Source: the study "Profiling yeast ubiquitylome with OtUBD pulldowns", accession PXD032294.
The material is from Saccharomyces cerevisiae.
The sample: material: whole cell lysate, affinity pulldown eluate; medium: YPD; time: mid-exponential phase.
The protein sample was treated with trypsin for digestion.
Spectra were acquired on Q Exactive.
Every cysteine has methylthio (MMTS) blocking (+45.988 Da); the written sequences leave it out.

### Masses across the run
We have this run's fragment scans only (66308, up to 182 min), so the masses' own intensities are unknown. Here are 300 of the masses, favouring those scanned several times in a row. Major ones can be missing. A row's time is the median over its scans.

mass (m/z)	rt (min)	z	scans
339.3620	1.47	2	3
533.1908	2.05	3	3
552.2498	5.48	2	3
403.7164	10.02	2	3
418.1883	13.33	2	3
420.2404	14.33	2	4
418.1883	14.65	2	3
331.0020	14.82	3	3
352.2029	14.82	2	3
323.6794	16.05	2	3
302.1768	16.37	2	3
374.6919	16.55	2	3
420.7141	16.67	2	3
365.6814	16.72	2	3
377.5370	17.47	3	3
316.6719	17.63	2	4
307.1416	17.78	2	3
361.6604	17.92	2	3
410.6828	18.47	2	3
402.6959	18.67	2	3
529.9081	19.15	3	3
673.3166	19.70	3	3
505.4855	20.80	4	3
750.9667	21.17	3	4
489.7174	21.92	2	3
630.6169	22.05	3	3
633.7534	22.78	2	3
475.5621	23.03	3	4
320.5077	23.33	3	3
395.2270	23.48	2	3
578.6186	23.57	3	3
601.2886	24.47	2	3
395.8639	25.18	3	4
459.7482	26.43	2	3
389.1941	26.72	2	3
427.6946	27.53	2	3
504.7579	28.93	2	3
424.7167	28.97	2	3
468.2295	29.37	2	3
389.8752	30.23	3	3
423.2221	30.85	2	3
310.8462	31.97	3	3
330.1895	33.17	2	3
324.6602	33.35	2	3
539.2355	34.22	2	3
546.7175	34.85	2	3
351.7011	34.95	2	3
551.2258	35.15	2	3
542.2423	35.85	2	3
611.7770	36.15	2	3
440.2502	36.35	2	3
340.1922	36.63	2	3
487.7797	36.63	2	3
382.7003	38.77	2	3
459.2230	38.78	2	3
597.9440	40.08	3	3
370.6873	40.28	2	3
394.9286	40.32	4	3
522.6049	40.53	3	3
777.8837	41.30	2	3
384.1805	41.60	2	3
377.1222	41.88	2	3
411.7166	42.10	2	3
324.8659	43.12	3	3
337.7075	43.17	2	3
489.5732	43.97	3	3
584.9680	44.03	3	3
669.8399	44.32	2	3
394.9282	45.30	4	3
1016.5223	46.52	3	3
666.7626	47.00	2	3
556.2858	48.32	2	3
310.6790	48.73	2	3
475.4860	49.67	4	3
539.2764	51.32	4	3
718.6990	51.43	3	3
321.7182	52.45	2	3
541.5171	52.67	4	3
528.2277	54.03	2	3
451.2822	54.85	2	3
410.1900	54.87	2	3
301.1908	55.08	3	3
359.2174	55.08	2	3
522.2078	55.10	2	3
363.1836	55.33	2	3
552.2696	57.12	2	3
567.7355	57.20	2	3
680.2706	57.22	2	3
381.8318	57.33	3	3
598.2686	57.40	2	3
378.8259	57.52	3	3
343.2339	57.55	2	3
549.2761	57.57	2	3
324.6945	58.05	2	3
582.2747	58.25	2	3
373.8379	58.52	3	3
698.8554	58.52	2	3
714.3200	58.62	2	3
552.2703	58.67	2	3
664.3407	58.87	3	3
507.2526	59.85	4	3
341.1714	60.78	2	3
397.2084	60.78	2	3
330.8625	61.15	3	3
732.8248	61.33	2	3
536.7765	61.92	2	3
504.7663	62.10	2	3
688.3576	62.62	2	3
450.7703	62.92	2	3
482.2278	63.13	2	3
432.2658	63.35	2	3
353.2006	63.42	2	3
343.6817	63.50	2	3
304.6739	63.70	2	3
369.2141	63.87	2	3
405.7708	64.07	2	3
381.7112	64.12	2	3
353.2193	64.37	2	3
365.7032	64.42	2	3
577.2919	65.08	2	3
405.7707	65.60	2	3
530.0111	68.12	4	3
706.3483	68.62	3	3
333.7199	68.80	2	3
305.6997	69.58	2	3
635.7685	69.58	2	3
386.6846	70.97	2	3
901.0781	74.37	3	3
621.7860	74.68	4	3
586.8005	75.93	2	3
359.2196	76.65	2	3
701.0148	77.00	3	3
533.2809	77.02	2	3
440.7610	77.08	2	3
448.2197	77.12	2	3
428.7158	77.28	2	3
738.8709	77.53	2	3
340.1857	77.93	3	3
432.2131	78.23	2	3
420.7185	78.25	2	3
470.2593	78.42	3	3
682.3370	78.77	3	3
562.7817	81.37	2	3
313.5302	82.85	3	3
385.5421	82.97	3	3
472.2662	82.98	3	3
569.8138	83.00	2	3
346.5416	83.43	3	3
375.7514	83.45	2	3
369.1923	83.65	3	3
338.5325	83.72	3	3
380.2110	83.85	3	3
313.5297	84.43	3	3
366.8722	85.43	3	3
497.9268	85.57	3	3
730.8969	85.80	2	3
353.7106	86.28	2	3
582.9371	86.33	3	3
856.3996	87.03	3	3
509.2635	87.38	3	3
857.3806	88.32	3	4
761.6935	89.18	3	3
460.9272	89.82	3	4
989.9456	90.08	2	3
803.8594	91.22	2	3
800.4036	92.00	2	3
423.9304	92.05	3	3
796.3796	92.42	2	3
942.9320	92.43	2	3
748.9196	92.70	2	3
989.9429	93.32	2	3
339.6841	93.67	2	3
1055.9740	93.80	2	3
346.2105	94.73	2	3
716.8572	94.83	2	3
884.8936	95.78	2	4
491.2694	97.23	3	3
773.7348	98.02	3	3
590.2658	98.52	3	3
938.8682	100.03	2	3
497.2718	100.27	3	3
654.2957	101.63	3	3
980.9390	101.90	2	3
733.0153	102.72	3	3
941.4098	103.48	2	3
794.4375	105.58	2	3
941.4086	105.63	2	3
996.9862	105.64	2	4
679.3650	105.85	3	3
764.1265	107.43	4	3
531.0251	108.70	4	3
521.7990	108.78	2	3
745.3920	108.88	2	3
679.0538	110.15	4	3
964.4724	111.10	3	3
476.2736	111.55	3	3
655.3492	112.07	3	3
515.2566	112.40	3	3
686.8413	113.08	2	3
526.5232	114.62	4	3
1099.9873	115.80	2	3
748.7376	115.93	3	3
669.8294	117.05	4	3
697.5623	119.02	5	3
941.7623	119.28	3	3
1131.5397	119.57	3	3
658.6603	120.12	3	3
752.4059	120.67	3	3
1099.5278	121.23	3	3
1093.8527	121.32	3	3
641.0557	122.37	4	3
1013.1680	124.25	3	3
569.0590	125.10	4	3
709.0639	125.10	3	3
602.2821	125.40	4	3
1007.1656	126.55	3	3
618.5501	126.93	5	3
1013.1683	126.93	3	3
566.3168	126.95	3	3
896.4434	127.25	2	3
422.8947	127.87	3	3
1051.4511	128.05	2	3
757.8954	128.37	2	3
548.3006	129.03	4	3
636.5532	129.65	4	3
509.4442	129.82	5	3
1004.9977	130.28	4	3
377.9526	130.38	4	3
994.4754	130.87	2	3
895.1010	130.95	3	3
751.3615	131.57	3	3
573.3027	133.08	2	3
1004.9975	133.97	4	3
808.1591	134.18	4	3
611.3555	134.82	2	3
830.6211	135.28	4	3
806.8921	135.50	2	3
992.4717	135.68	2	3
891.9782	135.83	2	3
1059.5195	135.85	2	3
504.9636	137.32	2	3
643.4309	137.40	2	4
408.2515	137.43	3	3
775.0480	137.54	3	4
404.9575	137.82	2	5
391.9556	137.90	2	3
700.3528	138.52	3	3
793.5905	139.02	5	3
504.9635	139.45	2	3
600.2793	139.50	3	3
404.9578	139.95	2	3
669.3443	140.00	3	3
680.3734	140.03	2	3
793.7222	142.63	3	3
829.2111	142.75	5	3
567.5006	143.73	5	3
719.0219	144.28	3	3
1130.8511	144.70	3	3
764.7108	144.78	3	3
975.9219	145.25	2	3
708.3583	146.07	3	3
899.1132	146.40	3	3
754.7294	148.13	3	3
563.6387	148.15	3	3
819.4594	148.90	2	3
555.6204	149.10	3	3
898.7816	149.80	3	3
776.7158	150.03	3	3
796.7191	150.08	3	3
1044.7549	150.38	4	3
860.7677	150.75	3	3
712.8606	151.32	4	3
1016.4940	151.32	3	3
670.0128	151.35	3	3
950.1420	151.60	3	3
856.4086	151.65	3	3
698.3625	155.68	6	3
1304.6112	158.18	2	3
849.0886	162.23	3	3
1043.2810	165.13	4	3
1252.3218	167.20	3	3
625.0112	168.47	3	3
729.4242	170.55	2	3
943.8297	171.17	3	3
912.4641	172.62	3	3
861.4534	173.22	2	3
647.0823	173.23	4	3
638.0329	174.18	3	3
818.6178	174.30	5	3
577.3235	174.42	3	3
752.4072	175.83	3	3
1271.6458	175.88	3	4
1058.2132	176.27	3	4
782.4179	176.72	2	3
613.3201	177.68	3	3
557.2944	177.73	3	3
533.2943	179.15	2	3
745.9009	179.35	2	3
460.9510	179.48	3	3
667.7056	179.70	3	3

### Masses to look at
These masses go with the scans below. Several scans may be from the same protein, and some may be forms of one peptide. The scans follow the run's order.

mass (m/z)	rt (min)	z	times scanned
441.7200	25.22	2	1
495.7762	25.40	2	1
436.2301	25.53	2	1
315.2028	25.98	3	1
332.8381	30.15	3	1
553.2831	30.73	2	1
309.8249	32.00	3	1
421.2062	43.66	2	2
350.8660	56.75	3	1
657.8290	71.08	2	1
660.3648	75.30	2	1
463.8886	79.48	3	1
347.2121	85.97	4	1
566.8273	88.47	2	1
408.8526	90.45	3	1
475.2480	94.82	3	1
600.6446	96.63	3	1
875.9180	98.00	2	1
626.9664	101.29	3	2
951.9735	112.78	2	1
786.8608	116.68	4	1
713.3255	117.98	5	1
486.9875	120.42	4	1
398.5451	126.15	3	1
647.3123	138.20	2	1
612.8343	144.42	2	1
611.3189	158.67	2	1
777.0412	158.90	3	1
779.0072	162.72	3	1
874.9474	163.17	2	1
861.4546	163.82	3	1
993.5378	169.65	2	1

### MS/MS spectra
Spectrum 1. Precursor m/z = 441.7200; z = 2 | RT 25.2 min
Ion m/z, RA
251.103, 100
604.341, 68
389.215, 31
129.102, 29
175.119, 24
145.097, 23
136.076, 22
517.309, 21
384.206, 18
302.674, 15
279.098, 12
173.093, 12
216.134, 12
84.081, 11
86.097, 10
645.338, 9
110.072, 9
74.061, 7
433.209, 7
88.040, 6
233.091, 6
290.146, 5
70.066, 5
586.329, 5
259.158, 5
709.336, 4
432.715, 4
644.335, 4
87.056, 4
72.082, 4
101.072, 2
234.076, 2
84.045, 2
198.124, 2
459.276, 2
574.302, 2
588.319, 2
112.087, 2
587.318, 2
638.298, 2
Peak annotations:
ion	m/z
y1 +R	175.119
y2 +D	290.146
y3 +V	389.215
y4 +K	517.309
y4²⁺	259.158
y5 +S	604.341
y5²⁺	302.674
y6²⁺ +Y	384.206
b2 +DY	279.098
y5-H2O	586.329
y5-NH3	587.318
a1	88.040
a2	251.103
precursor-H2O²⁺	432.715
precursor-NH3²⁺	433.209
SK-H2O internal	198.124
SK internal	216.134
V immonium	72.082
K-NH3 immonium	84.081
R-NH3 immonium	112.087
Y immonium	136.076
Likeliest peptide: DYSKVDR
Probability: 0.99
Lower-ranked matches: -

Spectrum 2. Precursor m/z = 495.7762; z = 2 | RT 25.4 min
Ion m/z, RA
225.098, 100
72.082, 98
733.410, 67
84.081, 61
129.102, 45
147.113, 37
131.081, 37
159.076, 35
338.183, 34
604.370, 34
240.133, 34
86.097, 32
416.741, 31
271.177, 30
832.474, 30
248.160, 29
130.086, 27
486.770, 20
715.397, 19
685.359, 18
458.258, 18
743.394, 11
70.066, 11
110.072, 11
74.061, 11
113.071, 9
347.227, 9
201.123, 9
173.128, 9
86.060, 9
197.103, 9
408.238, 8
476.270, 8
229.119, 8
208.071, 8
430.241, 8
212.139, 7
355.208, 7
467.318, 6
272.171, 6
Peak annotations:
ion	m/z
y1 +K	147.113
y2 +T	248.160
y3 +V	347.227
y4 +E	476.270
y5 +K	604.370
y6 +E	733.410
y7 +V	832.474
y7²⁺	416.741
b2 +GT	159.076
b7	743.394
y1-H2O	129.102
y1-NH3	130.086
y4-H2O	458.258
y6-H2O	715.397
b3-H2O	240.133
a2	131.081
precursor-H2O²⁺	486.770
TV-CO internal	173.128
TV internal	201.123
VE internal	229.119
V immonium	72.082
T immonium	74.061
K-NH3 immonium	84.081
Likeliest peptide: GTVEKEVTK
Probability: 0.99
Lower-ranked matches: -

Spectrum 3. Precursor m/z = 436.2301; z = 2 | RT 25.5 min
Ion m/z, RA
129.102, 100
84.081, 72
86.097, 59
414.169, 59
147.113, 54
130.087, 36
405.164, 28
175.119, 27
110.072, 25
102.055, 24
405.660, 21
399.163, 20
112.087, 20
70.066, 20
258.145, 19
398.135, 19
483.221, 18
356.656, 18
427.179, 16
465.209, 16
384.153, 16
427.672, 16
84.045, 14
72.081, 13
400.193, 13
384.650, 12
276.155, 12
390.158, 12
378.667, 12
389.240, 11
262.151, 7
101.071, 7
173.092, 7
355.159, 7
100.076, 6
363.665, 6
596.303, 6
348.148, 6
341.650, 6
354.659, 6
Peak annotations:
ion	m/z
y1 +K	147.113
y2 +E	276.155
y3 +I	389.240
b3 +(pyro)-QDK	355.159
b4 +Q	483.221
b5 +I	596.303
y1-H2O	129.102
y1-NH3	130.087
y2-H2O	258.145
b4-H2O	465.209
b6-NH3²⁺	354.659
a1	84.045
K-NH3 immonium	84.081
L/I immonium	86.097
Q immonium	101.071
E immonium	102.055
Likeliest peptide: (pyro)-QDKQIEK
Probability: 0.99
Lower-ranked matches: -

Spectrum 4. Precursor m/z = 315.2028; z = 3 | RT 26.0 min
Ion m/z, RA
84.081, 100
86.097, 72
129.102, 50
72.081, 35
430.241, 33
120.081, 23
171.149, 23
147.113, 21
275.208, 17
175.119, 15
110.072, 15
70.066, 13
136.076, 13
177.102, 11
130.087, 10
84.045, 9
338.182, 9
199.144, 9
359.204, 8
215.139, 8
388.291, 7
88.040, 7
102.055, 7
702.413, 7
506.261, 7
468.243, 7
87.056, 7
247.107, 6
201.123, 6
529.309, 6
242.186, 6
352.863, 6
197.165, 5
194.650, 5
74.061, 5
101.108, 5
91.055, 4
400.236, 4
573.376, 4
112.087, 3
Peak annotations:
ion	m/z
y1 +K	147.113
y1²⁺	74.061
y2 +K	275.208
y3 +I	388.291
y3²⁺	194.650
y5 +NA	573.376
y6 +E	702.413
b2 +KL	242.186
y1-H2O	129.102
y1-NH3	130.087
b4-NH3	468.243
a1	101.108
E-H2O immonium	84.045
K-NH3 immonium	84.081
L/I immonium	86.097
N immonium	87.056
E immonium	102.055
Likeliest peptide: KLENAIKK
Probability: 0.98
Lower-ranked matches: -

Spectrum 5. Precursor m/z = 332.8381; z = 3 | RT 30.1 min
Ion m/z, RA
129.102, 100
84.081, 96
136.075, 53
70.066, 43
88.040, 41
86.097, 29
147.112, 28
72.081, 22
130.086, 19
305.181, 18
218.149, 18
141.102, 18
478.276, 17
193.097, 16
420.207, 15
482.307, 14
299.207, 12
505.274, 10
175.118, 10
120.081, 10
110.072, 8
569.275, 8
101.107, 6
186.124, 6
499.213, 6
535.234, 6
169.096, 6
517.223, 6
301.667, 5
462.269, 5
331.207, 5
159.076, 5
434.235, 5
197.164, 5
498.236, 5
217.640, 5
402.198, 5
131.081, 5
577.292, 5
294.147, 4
Peak annotations:
ion	m/z
y1 +K	147.112
y2 +A	218.149
y3 +S	305.181
y4 +D	420.207
y5 +D	535.234
b3 +KIG	299.207
b4 +Y	462.269
b5 +D	577.292
y1-H2O	129.102
y1-NH3	130.086
y4-H2O	402.198
y5-H2O	517.223
b3-H2O²⁺	141.102
a1	101.107
K-NH3 immonium	84.081
L/I immonium	86.097
D immonium	88.040
Y immonium	136.075
Likeliest peptide: KIGYDDSAK
Probability: 0.98
Lower-ranked matches: -

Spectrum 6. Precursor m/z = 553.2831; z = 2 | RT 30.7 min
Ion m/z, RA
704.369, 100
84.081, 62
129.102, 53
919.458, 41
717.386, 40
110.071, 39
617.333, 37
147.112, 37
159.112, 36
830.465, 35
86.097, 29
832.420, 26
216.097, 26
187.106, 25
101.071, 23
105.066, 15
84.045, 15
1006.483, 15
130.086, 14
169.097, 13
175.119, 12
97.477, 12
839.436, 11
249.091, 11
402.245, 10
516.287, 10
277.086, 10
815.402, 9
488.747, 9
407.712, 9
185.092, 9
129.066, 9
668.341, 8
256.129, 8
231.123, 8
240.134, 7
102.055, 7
Peak annotations:
ion	m/z
y1 +R	175.119
y3 +LN	402.245
y4 +N	516.287
y5 +T	617.333
y6 +S	704.369
y7 +Q	832.420
y8 +S	919.458
y9 +S	1006.483
b2 +VS	187.106
y7-NH3	815.402
y7-H2O²⁺	407.712
b2-H2O	169.097
b3-H2O	256.129
a2	159.112
SQ internal	216.097
Q-NH3 immonium	84.045
L/I immonium	86.097
Q immonium	101.071
Likeliest peptide: VSSQSTNLNR
Probability: 0.99
Lower-ranked matches: -

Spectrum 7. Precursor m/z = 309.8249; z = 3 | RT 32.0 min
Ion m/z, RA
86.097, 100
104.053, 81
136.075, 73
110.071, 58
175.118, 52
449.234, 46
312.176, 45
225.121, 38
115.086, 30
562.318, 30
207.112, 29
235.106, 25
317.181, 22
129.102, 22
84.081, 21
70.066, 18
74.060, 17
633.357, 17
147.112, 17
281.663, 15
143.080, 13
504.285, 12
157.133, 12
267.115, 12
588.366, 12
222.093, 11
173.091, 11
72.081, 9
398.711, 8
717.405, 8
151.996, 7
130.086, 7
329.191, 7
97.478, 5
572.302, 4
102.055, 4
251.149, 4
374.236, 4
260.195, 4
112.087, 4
Peak annotations:
ion	m/z
y1 +R	175.118
y2 +H	312.176
y3 +H	449.234
y3²⁺	225.121
y4 +L	562.318
y4²⁺	281.663
y5 +A	633.357
y5²⁺	317.181
y6²⁺ +Y	398.711
a2	267.115
YA-CO internal	207.112
YA internal	235.106
LH internal	251.149
L/I immonium	86.097
M immonium	104.053
H immonium	110.071
R-NH3 immonium	112.087
Y immonium	136.075
Likeliest peptide: MYALHHR
Probability: 0.99
Lower-ranked matches: -

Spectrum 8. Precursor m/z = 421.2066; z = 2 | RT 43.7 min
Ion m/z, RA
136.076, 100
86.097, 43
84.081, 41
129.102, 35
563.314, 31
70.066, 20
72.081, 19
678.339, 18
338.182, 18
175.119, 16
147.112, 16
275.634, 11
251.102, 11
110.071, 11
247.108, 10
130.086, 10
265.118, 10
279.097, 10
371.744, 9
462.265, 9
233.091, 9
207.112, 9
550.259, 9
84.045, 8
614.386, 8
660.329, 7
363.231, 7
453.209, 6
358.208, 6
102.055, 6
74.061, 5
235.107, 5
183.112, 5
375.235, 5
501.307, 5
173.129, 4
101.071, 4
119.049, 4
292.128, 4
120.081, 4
Peak annotations:
ion	m/z
y1 +R	175.119
y3 +SL	375.235
y4 +S	462.265
y5 +T	563.314
y6 +D	678.339
b2 +YD	279.097
y3-NH3	358.208
y6-H2O	660.329
a2	251.102
T immonium	74.061
L/I immonium	86.097
Y immonium	136.076
Likeliest peptide: YDTSSLR
Probability: 0.99
Lower-ranked matches: -

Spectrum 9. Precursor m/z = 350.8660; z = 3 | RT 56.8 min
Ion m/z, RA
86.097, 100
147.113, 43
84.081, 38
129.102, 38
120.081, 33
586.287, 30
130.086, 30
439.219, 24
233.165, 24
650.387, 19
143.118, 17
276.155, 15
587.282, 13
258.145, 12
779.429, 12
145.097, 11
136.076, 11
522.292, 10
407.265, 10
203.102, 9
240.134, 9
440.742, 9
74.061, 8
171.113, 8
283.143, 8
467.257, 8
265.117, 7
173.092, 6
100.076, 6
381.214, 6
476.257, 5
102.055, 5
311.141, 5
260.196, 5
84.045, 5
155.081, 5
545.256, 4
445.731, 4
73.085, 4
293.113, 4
Peak annotations:
ion	m/z
y1 +K	147.113
y1²⁺	74.061
y2 +L	260.196
y3 +F	407.265
y4 +D	522.292
y5 +K	650.387
y6 +E	779.429
y7²⁺ +T	440.742
y8²⁺ +A	476.257
b2 +VA	171.113
y1-H2O	129.102
y1-NH3	130.086
y6-H2O²⁺	381.214
y8-H2O²⁺	467.257
a2	143.118
AT-CO internal	145.097
AT-H2O internal	155.081
AT internal	173.092
EK-H2O internal	240.134
EK internal	258.145
E-H2O immonium	84.045
K-NH3 immonium	84.081
L/I immonium	86.097
E immonium	102.055
F immonium	120.081
Likeliest peptide: VATEKDFLK
Probability: 0.99
Lower-ranked matches: -

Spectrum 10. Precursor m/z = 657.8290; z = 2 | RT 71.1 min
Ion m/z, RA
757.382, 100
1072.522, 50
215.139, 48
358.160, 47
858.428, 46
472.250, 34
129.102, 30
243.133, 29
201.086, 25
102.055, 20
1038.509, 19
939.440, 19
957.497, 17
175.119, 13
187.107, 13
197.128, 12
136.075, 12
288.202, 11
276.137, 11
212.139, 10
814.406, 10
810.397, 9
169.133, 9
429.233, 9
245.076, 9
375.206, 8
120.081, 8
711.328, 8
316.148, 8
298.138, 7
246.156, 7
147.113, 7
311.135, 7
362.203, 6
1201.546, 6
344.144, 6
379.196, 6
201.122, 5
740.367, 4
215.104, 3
Peak annotations:
ion	m/z
y1 +R	175.119
y2 +L	288.202
y6	757.382
y6²⁺	379.196
y7 +T	858.428
y8 +V	957.497
y9 +D	1072.522
b2 +LE	243.133
b3 +D	358.160
a2	215.139
DV-CO internal	187.107
VT internal	201.122
DV internal	215.104
ED internal	245.076
DVT-H2O internal	298.138
DVT internal	316.148
EDV internal	344.144
E immonium	102.055
Likeliest peptide: LEDVTPNEELR
Probability: 0.99
Lower-ranked matches: -

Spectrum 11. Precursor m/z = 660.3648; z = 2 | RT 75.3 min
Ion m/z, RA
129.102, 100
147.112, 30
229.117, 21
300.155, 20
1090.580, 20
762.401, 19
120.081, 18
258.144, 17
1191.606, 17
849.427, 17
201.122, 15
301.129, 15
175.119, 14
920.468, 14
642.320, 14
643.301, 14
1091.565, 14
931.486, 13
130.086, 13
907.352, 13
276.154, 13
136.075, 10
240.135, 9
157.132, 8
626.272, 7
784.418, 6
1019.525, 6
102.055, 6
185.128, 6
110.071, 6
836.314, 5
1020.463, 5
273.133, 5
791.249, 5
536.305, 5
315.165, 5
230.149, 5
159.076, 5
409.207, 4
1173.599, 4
Peak annotations:
ion	m/z
y1 +K	147.112
y2 +E	276.154
y4 +FI	536.305
y6 +PE	762.401
y7 +S	849.427
y8 +A	920.468
y10 +GL	1090.580
b2 +KT	230.149
b8	784.418
b9 +F	931.486
b11 +IE	1173.599
y1-H2O	129.102
y1-NH3	130.086
y2-H2O	258.144
E immonium	102.055
F immonium	120.081
Likeliest peptide: KTGLASPEFIEK
Probability: 0.99
Lower-ranked matches: -

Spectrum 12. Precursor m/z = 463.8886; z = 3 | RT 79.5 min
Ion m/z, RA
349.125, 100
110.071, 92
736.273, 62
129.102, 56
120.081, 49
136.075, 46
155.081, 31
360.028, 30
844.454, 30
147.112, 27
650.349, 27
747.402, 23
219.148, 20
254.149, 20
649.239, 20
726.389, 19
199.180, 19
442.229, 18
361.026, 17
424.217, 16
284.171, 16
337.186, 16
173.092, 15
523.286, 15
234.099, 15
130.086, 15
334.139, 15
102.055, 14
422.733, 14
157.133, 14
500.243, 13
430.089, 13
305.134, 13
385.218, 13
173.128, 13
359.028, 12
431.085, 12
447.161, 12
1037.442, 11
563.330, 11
Peak annotations:
ion	m/z
y1 +K	147.112
y2 +H	284.171
y3 +T	385.218
y4 +D	500.243
y5 +C	649.239
y6 +S	736.273
y9 +TSI	1037.442
b3 +VPG	254.149
y1-H2O	129.102
y1-NH3	130.086
b6-H2O	523.286
PGVTS internal	442.229
H immonium	110.071
Likeliest peptide: VPGVTSISCDTHK
Probability: 0.99
Lower-ranked matches: -

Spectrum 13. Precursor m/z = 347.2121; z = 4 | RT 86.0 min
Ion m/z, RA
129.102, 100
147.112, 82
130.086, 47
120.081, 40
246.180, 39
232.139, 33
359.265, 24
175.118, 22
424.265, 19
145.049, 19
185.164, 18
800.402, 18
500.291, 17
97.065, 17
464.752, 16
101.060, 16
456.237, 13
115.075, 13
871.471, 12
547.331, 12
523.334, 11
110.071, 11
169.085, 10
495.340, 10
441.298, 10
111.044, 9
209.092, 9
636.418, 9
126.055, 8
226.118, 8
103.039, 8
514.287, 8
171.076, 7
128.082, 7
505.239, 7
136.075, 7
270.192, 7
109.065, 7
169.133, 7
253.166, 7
Peak annotations:
ion	m/z
y1 +K	147.112
y2 +V	246.180
y3 +L	359.265
y8²⁺	441.298
b4	505.239
b7 +LRP	871.471
b8²⁺ +G	464.752
b9²⁺ +V	514.287
y1-H2O	129.102
y1-NH3	130.086
b2-NH3	226.118
b8-NH3²⁺	456.237
LR internal	270.192
LRPG internal	424.265
F immonium	120.081
Likeliest peptide: KNFDLRPGVLVK
Probability: 0.99
Lower-ranked matches: -

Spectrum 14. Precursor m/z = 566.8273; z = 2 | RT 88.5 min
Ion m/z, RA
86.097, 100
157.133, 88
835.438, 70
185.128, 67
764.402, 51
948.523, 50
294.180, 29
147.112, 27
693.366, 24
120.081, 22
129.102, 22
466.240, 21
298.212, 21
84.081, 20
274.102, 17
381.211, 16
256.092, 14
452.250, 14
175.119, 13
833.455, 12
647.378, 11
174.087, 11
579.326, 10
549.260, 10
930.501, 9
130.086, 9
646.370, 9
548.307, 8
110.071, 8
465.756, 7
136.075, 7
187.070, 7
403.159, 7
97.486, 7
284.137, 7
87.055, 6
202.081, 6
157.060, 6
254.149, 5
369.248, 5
Peak annotations:
ion	m/z
y1 +R	175.119
y3 +YQ	466.240
y4 +I	579.326
y5 +N	693.366
y6 +A	764.402
y7 +A	835.438
y8 +L	948.523
b2 +AI	185.128
b3 +L	298.212
b4 +A	369.248
a2	157.133
L/I immonium	86.097
N immonium	87.055
Y immonium	136.075
Likeliest peptide: AILAANIYQR
Probability: 0.99
Lower-ranked matches: -

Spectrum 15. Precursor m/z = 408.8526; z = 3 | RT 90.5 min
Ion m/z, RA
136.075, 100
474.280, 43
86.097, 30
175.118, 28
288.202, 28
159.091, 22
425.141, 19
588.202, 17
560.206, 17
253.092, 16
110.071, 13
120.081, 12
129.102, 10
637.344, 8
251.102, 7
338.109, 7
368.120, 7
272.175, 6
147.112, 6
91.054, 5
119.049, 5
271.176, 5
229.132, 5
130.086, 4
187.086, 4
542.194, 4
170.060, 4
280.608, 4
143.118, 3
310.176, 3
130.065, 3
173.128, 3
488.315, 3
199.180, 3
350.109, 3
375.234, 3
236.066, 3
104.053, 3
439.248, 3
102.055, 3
Peak annotations:
ion	m/z
y1 +R	175.118
y2 +I	288.202
y3 +W	474.280
y4 +Y	637.344
b2 +DH	253.092
b3 +D	368.120
b4 +G	425.141
b5 +Y	588.202
y2-NH3	271.176
y3-NH3²⁺	229.132
b3-H2O	350.109
a5	560.206
L/I immonium	86.097
H immonium	110.071
Y immonium	136.075
W immonium	159.091
Likeliest peptide: DHDGYYWIR
Probability: 0.99
Lower-ranked matches: -

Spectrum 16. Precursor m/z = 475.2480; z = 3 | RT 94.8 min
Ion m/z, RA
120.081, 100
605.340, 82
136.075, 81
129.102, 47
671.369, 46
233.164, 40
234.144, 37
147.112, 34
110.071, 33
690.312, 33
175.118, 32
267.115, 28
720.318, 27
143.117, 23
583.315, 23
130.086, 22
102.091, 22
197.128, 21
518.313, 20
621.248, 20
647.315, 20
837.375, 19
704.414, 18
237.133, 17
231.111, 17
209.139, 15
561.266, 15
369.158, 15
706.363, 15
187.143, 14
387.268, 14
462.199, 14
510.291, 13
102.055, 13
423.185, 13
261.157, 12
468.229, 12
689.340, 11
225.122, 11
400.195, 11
Peak annotations:
ion	m/z
y1 +R	175.118
y3 +VL	387.268
y4 +M	518.313
y5 +S	605.340
y6 +V	704.414
y9²⁺ +SEV	510.291
b5	621.248
b6 +V	720.318
E immonium	102.055
Likeliest peptide: KM(ox)ESEVVSMVLR
Probability: 0.99
Lower-ranked matches: -

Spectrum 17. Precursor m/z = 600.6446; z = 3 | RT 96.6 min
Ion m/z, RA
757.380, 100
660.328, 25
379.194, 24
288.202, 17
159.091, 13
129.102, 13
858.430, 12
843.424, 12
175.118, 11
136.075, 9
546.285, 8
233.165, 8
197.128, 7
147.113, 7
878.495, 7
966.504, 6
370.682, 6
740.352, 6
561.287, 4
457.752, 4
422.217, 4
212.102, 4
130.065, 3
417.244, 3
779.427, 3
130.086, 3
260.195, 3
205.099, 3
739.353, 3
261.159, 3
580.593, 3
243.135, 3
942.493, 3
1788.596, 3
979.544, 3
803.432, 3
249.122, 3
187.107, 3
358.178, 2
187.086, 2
Against scan 10, the neutral mass is about 485.27 Da heavier. Shared peaks include scan 10's y1, y2, y6, y6²⁺ and y7. Shifted by that mass: that scan's b3 to 843.424 (b7 here).
Peak annotations:
ion	m/z
y1 +R	175.118
y2 +L	288.202
y3 +E	417.244
y4 +E	546.285
y5 +N	660.328
y6 +P	757.380
y6²⁺	379.194
y7 +T	858.430
b3 +M(ox)PL	358.178
b7	843.424
b7²⁺	422.217
b8 +V	942.493
y6-NH3	740.352
y6-NH3²⁺	370.682
b7-CH4SO	779.427
b8-CH4SO	878.495
b9-CH4SO	979.544
PN internal	212.102
Likeliest peptide: M(ox)PLKLEDVTPNEELR
Probability: 0.99
Lower-ranked matches: -

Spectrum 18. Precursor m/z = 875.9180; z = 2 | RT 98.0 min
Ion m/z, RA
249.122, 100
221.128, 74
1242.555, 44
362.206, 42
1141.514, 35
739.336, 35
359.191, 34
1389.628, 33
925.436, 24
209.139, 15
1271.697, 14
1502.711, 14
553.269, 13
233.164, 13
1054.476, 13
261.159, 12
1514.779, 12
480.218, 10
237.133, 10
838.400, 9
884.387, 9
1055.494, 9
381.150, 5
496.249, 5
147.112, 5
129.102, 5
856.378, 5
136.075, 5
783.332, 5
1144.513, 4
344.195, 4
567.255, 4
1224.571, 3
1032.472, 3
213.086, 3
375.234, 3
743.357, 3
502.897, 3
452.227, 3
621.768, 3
Peak annotations:
ion	m/z
y1 +K	147.112
y3 +PD	359.191
y4 +H	496.249
y5 +G	553.269
y7 +GE	739.336
y8 +V	838.400
y9 +S	925.436
y10 +E	1054.476
y11 +S	1141.514
y12 +T	1242.555
y13 +F	1389.628
y14 +L	1502.711
b2 +TF	249.122
b3 +L	362.206
y1-H2O	129.102
b3-H2O	344.195
a2	221.128
PD internal	213.086
FL-CO internal	233.164
FL internal	261.159
GEGH internal	381.150
Likeliest peptide: TFLFTSESVGEGHPDK
Probability: 0.99
Lower-ranked matches: -

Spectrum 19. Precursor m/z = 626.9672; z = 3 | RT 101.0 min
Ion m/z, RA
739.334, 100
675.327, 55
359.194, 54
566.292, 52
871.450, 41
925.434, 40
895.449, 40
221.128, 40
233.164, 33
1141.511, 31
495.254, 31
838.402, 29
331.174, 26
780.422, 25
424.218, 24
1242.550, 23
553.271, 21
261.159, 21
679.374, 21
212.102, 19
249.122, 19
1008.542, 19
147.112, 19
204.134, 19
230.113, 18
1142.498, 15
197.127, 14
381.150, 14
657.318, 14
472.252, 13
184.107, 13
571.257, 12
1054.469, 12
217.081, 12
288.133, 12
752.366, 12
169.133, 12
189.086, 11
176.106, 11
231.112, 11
Against scan 18, the neutral mass is about 128.06 Da heavier. The peaks in common include that scan's y3, y5, y7, y8, y9, y10, y11 and y12.
Peak annotations:
ion	m/z
y1 +K	147.112
y3 +PD	359.194
y5 +GH	553.271
y7 +GE	739.334
y8 +V	838.402
y9 +S	925.434
y10 +E	1054.469
y11 +S	1141.511
y11²⁺	571.257
y12 +T	1242.550
b3 +AGT	230.113
b3-H2O	212.102
b5-H2O	472.252
GEGH internal	381.150
Likeliest peptide: AGTFLFTSESVGEGHPDK
Probability: 0.99
Lower-ranked matches: -

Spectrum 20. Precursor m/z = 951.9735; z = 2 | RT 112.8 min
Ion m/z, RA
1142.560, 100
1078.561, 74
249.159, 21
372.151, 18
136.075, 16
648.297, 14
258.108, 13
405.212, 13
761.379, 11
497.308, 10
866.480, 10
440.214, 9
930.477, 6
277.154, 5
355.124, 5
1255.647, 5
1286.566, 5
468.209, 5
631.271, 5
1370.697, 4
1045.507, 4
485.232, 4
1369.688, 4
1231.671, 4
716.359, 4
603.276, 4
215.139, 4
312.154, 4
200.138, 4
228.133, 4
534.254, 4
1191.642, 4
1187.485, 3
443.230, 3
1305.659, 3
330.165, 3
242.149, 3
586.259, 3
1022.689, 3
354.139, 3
Peak annotations:
ion	m/z
y4	443.230
y8	930.477
y9 +D	1045.507
y10 +P	1142.560
y11 +I	1255.647
y12 +N	1369.688
b2 +YI	277.154
b3 +Q	405.212
b4 +E	534.254
b5 +N	648.297
b6 +I	761.379
y8-CH4SO	866.480
y10-CH4SO	1078.561
y11-CH4SO	1191.642
b5-NH3	631.271
a2	249.159
NI-CO internal	200.138
NI internal	228.133
IQ internal	242.149
QE internal	258.108
QEN-H2O internal	354.139
QEN internal	372.151
NIPD internal	440.214
IQEN internal	485.232
Y immonium	136.075
y12+i	1370.697
Likeliest peptide: YIQENIPDLNIM(ox)GNPR
Probability: 0.99
Lower-ranked matches: -

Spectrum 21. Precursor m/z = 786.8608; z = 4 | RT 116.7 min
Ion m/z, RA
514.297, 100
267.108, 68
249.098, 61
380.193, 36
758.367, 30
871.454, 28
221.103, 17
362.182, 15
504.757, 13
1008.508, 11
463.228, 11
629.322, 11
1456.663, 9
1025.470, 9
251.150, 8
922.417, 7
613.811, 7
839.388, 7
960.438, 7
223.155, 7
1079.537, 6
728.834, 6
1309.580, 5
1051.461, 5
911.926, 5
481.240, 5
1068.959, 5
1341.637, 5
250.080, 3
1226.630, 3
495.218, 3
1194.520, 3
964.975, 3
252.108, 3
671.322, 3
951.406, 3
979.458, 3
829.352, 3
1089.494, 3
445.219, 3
Peak annotations: no assignments
Likeliest peptide: unassigned

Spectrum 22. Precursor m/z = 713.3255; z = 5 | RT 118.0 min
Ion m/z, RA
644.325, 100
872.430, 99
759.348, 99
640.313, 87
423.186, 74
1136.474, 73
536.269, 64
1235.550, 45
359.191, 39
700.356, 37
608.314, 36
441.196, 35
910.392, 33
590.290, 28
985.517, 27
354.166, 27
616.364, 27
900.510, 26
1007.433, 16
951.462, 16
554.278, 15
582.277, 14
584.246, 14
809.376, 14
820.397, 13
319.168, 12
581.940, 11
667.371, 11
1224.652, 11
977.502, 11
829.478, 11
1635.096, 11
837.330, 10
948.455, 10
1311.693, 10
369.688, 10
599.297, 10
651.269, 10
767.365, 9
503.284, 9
Peak annotations:
ion	m/z
y5²⁺	369.688
y10²⁺	640.313
b5	651.269
b7 +DA	837.330
b9 +LG	1007.433
b10 +E	1136.474
b11 +V	1235.550
y10-CH4SO²⁺	608.314
PHSFD internal	584.246
Likeliest peptide: DRTYDDALGEVPHSFDPDNHPAFPEYPM(ox)RR at M+2
Probability: 0.55
Lower-ranked matches: -

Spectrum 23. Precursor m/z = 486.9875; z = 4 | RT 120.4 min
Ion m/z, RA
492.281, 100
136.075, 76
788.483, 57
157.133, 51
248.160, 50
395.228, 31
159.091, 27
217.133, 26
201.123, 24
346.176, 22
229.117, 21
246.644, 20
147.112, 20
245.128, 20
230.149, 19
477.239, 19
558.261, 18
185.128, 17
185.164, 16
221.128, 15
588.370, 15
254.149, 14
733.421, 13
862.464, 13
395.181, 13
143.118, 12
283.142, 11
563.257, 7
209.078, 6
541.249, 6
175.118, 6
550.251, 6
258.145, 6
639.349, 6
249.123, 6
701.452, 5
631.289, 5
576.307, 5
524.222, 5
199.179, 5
Peak annotations:
ion	m/z
y1 +K	147.112
y2 +T	248.160
y3 +F	395.228
y4 +P	492.281
y4²⁺	246.644
y5 +F	639.349
b3 +WAH	395.181
b4 +E	524.222
y2-H2O	230.149
b9-H2O²⁺	563.257
FP-CO internal	217.133
TF-CO internal	221.128
FP internal	245.128
TF internal	249.123
EK internal	258.145
PFT internal	346.176
Y immonium	136.075
W immonium	159.091
Likeliest peptide: WAHEKENTFYFPFTK
Probability: 0.99
Lower-ranked matches: -

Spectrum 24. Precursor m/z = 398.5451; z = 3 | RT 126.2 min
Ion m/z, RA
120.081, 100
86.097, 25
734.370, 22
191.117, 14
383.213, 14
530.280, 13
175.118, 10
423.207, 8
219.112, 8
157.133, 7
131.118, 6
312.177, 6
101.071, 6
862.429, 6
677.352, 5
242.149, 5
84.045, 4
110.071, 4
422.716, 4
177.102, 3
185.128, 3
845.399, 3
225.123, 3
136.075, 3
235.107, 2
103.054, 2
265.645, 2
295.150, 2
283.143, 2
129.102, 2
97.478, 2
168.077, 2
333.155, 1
Peak annotations:
ion	m/z
y1 +R	175.118
y2 +H	312.177
y3 +A	383.213
y4 +F	530.280
y4²⁺	265.645
y5 +F	677.352
y6 +G	734.370
y7 +Q	862.429
b2 +FA	219.112
y2-NH3	295.150
y7-NH3	845.399
y7-NH3²⁺	423.207
a2	191.117
AL-CO internal	157.133
AL internal	185.128
LQ internal	242.149
QGF internal	333.155
Q-NH3 immonium	84.045
L/I immonium	86.097
Q immonium	101.071
H immonium	110.071
F immonium	120.081
Likeliest peptide: FALQGFFAHR
Probability: 0.99
Lower-ranked matches: -

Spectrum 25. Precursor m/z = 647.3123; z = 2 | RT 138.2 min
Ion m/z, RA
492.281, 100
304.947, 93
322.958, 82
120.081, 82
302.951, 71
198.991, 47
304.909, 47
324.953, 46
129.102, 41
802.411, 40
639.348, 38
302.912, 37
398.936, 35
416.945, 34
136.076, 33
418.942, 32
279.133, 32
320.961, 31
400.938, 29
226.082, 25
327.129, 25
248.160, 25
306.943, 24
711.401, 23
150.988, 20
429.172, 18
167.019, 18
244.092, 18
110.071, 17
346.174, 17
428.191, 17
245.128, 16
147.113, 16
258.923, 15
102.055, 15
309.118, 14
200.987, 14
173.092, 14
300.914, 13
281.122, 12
Against scan 23, this peptide measures about 651.31 Da lighter. The peaks in common include that scan's y1, y2, y4 and y5.
Peak annotations:
ion	m/z
y1 +K	147.113
y2 +T	248.160
y4 +PF	492.281
y5 +F	639.348
y6 +Y	802.411
b2 +EN	244.092
y1-H2O	129.102
b2-H2O	226.082
b3-H2O	327.129
a1	102.055
PFT internal	346.174
F immonium	120.081
Y immonium	136.076
Likeliest peptide: ENTFYFPFTK
Probability: 0.99
Lower-ranked matches: -

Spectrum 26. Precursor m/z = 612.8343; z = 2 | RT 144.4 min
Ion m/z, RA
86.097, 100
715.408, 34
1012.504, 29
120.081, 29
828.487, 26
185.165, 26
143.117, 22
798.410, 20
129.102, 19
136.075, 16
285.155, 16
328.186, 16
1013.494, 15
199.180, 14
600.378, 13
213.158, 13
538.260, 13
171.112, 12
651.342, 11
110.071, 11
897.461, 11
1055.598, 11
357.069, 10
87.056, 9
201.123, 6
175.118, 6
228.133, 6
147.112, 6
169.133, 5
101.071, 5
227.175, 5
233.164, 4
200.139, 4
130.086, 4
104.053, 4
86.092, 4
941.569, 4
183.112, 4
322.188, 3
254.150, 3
Peak annotations:
ion	m/z
y1 +R	175.118
y2 +F	322.188
y4 +SE	538.260
y5 +I	651.342
y6 +F	798.410
y8 +DV	1012.504
b2 +LV	213.158
b3 +D	328.186
a2	185.165
IS-H2O internal	183.112
IS internal	201.123
L/I immonium	86.097
F immonium	120.081
Likeliest peptide: LVDVFISEFR
Probability: 0.99
Lower-ranked matches: -
Probably mixed in: GINLIDLQALR [z=2] - b2 171.112, b3 285.155, y5 600.378, y6 715.408, y7 828.487, y8 941.569

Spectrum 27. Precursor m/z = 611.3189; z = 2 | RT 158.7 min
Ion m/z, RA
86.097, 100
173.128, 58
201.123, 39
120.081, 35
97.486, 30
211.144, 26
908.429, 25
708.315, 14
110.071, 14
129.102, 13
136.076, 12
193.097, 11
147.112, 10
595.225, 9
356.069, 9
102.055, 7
Peak annotations:
ion	m/z
y1 +K	147.112
y5	595.225
y6 +L	708.315
y8 +SI	908.429
b2 +SI	201.123
y1-H2O	129.102
a2	173.128
L/I immonium	86.097
Likeliest peptide: SILSILCNQGK
Probability: 0.99
Lower-ranked matches: -

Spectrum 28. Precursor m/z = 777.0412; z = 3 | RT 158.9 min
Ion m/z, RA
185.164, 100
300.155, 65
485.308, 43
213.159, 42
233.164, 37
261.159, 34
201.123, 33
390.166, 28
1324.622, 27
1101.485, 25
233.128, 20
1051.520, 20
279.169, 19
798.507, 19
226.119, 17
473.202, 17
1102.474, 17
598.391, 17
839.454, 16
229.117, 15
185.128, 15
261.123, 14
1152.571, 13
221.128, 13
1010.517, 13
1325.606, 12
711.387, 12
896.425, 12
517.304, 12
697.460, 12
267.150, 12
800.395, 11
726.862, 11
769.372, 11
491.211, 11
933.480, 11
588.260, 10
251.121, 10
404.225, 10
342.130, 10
Peak annotations:
ion	m/z
y5	517.304
y9	1010.517
b2 +IF	261.159
y2-NH3	201.123
a2	233.164
Likeliest peptide: IFMFPEDYYIHDLQDIAAK
Probability: 0.55
Lower-ranked matches: -

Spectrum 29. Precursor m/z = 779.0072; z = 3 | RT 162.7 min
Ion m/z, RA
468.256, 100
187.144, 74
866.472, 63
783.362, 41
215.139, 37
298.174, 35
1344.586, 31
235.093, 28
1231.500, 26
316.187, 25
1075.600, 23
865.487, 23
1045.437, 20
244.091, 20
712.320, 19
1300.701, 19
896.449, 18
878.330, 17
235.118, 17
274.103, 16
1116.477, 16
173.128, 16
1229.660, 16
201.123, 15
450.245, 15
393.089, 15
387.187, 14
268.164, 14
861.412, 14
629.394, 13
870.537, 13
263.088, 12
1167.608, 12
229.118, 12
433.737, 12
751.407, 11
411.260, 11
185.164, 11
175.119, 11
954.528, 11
Peak annotations:
ion	m/z
y4	468.256
y6 +ED	712.320
y7 +A	783.362
y8 +L	896.449
y9 +C	1045.437
y10 +A	1116.477
y11 +D	1231.500
y12 +L	1344.586
b2 +IC	263.088
b8	878.330
y4-H2O	450.245
a2	235.093
SDA internal	274.103
SDAI internal	387.187
CDQ internal	393.089
Likeliest peptide: ICDQVSDAILDACLAEDPHSK
Probability: 0.99
Lower-ranked matches: -

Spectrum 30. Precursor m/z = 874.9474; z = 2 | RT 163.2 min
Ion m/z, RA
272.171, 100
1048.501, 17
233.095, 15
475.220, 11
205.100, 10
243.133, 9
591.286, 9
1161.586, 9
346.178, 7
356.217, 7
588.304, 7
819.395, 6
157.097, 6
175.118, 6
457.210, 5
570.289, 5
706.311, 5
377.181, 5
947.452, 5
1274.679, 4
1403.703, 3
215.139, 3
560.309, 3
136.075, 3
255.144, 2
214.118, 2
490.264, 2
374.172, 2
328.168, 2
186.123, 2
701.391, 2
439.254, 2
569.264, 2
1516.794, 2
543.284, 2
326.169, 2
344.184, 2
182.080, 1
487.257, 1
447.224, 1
Peak annotations:
ion	m/z
y1 +R	175.118
y2 +P	272.171
y5 +GFD	591.286
y6 +D	706.311
y7 +L	819.395
y8 +Q	947.452
y9 +T	1048.501
y10 +I	1161.586
y11 +L	1274.679
y12 +E	1403.703
y13 +L	1516.794
b2 +TM	233.095
b3 +L	346.178
b4 +E	475.220
b5 +L	588.304
b6 +I	701.391
y2-NH3	255.144
b3-H2O	328.168
b4-H2O	457.210
b5-H2O	570.289
a2	205.100
a4	447.224
a5	560.309
IT internal	215.139
LE internal	243.133
LEL internal	356.217
MLE internal	374.172
MLEL internal	487.257
Likeliest peptide: TMLELITQLDGFDPR
Probability: 0.99
Lower-ranked matches: -

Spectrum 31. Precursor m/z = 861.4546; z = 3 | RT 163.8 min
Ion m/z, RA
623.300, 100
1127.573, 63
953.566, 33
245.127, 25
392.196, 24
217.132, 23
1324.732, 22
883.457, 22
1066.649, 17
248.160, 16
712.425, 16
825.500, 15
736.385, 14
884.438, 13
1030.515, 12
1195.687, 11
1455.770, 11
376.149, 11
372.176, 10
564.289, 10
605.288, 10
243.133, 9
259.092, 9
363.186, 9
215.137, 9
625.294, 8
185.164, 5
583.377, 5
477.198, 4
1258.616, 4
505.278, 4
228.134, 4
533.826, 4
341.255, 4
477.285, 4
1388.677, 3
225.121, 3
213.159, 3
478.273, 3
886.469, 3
Peak annotations:
ion	m/z
y2 +TK	248.160
y3 +D	363.186
y5 +PY	623.300
y6 +I	736.385
y7 +F	883.457
y8 +F	1030.515
y9 +P	1127.573
y9²⁺	564.289
y10 +M	1258.616
b3 +KLV	341.255
b5 +LE	583.377
b6 +E	712.425
b7 +L	825.500
b8 +Q	953.566
b8²⁺	477.285
b9 +L	1066.649
b9²⁺	533.826
b10 +E	1195.687
b11 +E	1324.732
b12 +M	1455.770
y5-H2O	605.288
LV-CO internal	185.164
LV internal	213.159
LE-CO internal	215.137
PF-CO internal	217.132
LE-H2O internal	225.121
LE internal	243.133
PF internal	245.127
EE internal	259.092
LEE internal	372.176
PYD internal	376.149
PFF internal	392.196
PYDT internal	477.198
PFFI internal	505.278
Likeliest peptide: KLVLEELQLEEMPFFIPYDTK
Probability: 0.99
Lower-ranked matches: -

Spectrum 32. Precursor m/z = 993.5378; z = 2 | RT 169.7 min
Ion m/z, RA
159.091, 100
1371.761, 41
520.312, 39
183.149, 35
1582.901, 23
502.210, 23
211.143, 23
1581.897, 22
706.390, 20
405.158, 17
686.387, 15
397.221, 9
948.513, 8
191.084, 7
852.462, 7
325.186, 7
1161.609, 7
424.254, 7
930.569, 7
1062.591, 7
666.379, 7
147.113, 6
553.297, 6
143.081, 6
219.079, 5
Peak annotations:
ion	m/z
y1 +K	147.113
y4 +PYI	520.312
y5 +W	706.390
y7 +EL	948.513
y11	1371.761
y11²⁺	686.387
y13 +PL	1581.897
b2 +SM	219.079
b3 +W	405.158
b4 +P	502.210
a2	191.084
PL-CO internal	183.149
PL internal	211.143
PLN internal	325.186
WPL internal	397.221
PLNV internal	424.254
PLNVE internal	553.297
PLNVEL internal	666.379
W immonium	159.091
y13+i	1582.901
Likeliest peptide: SMWPLPLNVELWPYIK
Probability: 0.90
Lower-ranked matches: -

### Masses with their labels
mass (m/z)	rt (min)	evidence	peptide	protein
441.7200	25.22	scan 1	DYSKVDR	SAM1 (or a close relative)
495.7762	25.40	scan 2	GTVEKEVTK	DPL1
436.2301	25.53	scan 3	(pyro)-QDKQIEK	OAC1
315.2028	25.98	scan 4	KLENAIKK	MNN9
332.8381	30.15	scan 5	KIGYDDSAK	SAM1 (or a close relative)
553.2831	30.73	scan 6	VSSQSTNLNR	YCS4
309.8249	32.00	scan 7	MYALHHR	DPL1
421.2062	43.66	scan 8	YDTSSLR	ACS2
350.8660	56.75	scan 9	VATEKDFLK	RPT1
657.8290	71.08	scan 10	LEDVTPNEELR	UFD2
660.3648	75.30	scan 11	KTGLASPEFIEK	UFD2
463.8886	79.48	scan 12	VPGVTSISCDTHK	DPL1
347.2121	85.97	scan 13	KNFDLRPGVLVK	SAM1 (or a close relative)
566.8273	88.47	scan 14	AILAANIYQR	MNN9
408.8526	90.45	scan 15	DHDGYYWIR	ACS2
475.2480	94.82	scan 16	KM(ox)ESEVVSMVLR	DPL1
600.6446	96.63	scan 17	M(ox)PLKLEDVTPNEELR	UFD2
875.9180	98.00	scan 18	TFLFTSESVGEGHPDK	SAM1 (or a close relative)
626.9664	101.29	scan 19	AGTFLFTSESVGEGHPDK	SAM1
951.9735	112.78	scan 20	YIQENIPDLNIM(ox)GNPR	DPL1
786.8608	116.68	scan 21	not assigned	-
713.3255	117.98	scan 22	DRTYDDALGEVPHSFDPDNHPAFPEYPM(ox)RR at M+2 (uncertain)	FET3, if the peptide is right
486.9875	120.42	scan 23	WAHEKENTFYFPFTK	MNN9
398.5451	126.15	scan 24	FALQGFFAHR	UFD2
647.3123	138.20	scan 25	ENTFYFPFTK	MNN9
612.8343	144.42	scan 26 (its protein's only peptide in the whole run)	LVDVFISEFR	PUS9 (rests on one peptide)
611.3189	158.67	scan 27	SILSILCNQGK	DAS1
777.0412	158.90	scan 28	IFMFPEDYYIHDLQDIAAK (uncertain)	DAS1, if the peptide is right
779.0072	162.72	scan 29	ICDQVSDAILDACLAEDPHSK	SAM1
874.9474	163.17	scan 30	TMLELITQLDGFDPR	RPT1
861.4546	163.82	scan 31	KLVLEELQLEEMPFFIPYDTK	ERV41
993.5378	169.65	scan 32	SMWPLPLNVELWPYIK	COS2

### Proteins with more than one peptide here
- Scans 1, 5, 13, 18, 19 and 29: 6 peptides of S-adenosylmethionine synthase 1 (SAM1, P10659). These scans cover residues 2-40, 76-84, 273-279 and 338-349 of its 382 residues. 4 of the peptides could also come from a close relative.
- Scans 2, 7, 12, 16 and 20: 5 peptides of Sphingosine-1-phosphate lyase (DPL1, Q05567). These scans cover residues 108-116, 207-218, 248-254, 368-380 and 460-475 of its 589 residues.
- Scans 4, 14, 23 and 25: 4 peptides of Mannan polymerase complexes subunit MNN9 (MNN9, P39107). These scans cover residues 52-66, 162-169 and 256-265 of its 395 residues.
- Scans 8 and 15: 2 peptides of Acetyl-coenzyme A synthetase 2 (ACS2, P52910). These scans cover residues 389-395 and 521-529 of its 683 residues.
- Scans 9 and 30: 2 peptides of 26S proteasome regulatory subunit 7 homolog (RPT1, P33299). These scans cover residues 332-346 and 437-445 of its 467 residues.
- Scans 10, 11, 17 and 24: 4 peptides of E4 ubiquitin-protein ligase UFD2 (UFD2, P54860). These scans cover residues 454-463, 845-856 and 927-941 of its 961 residues.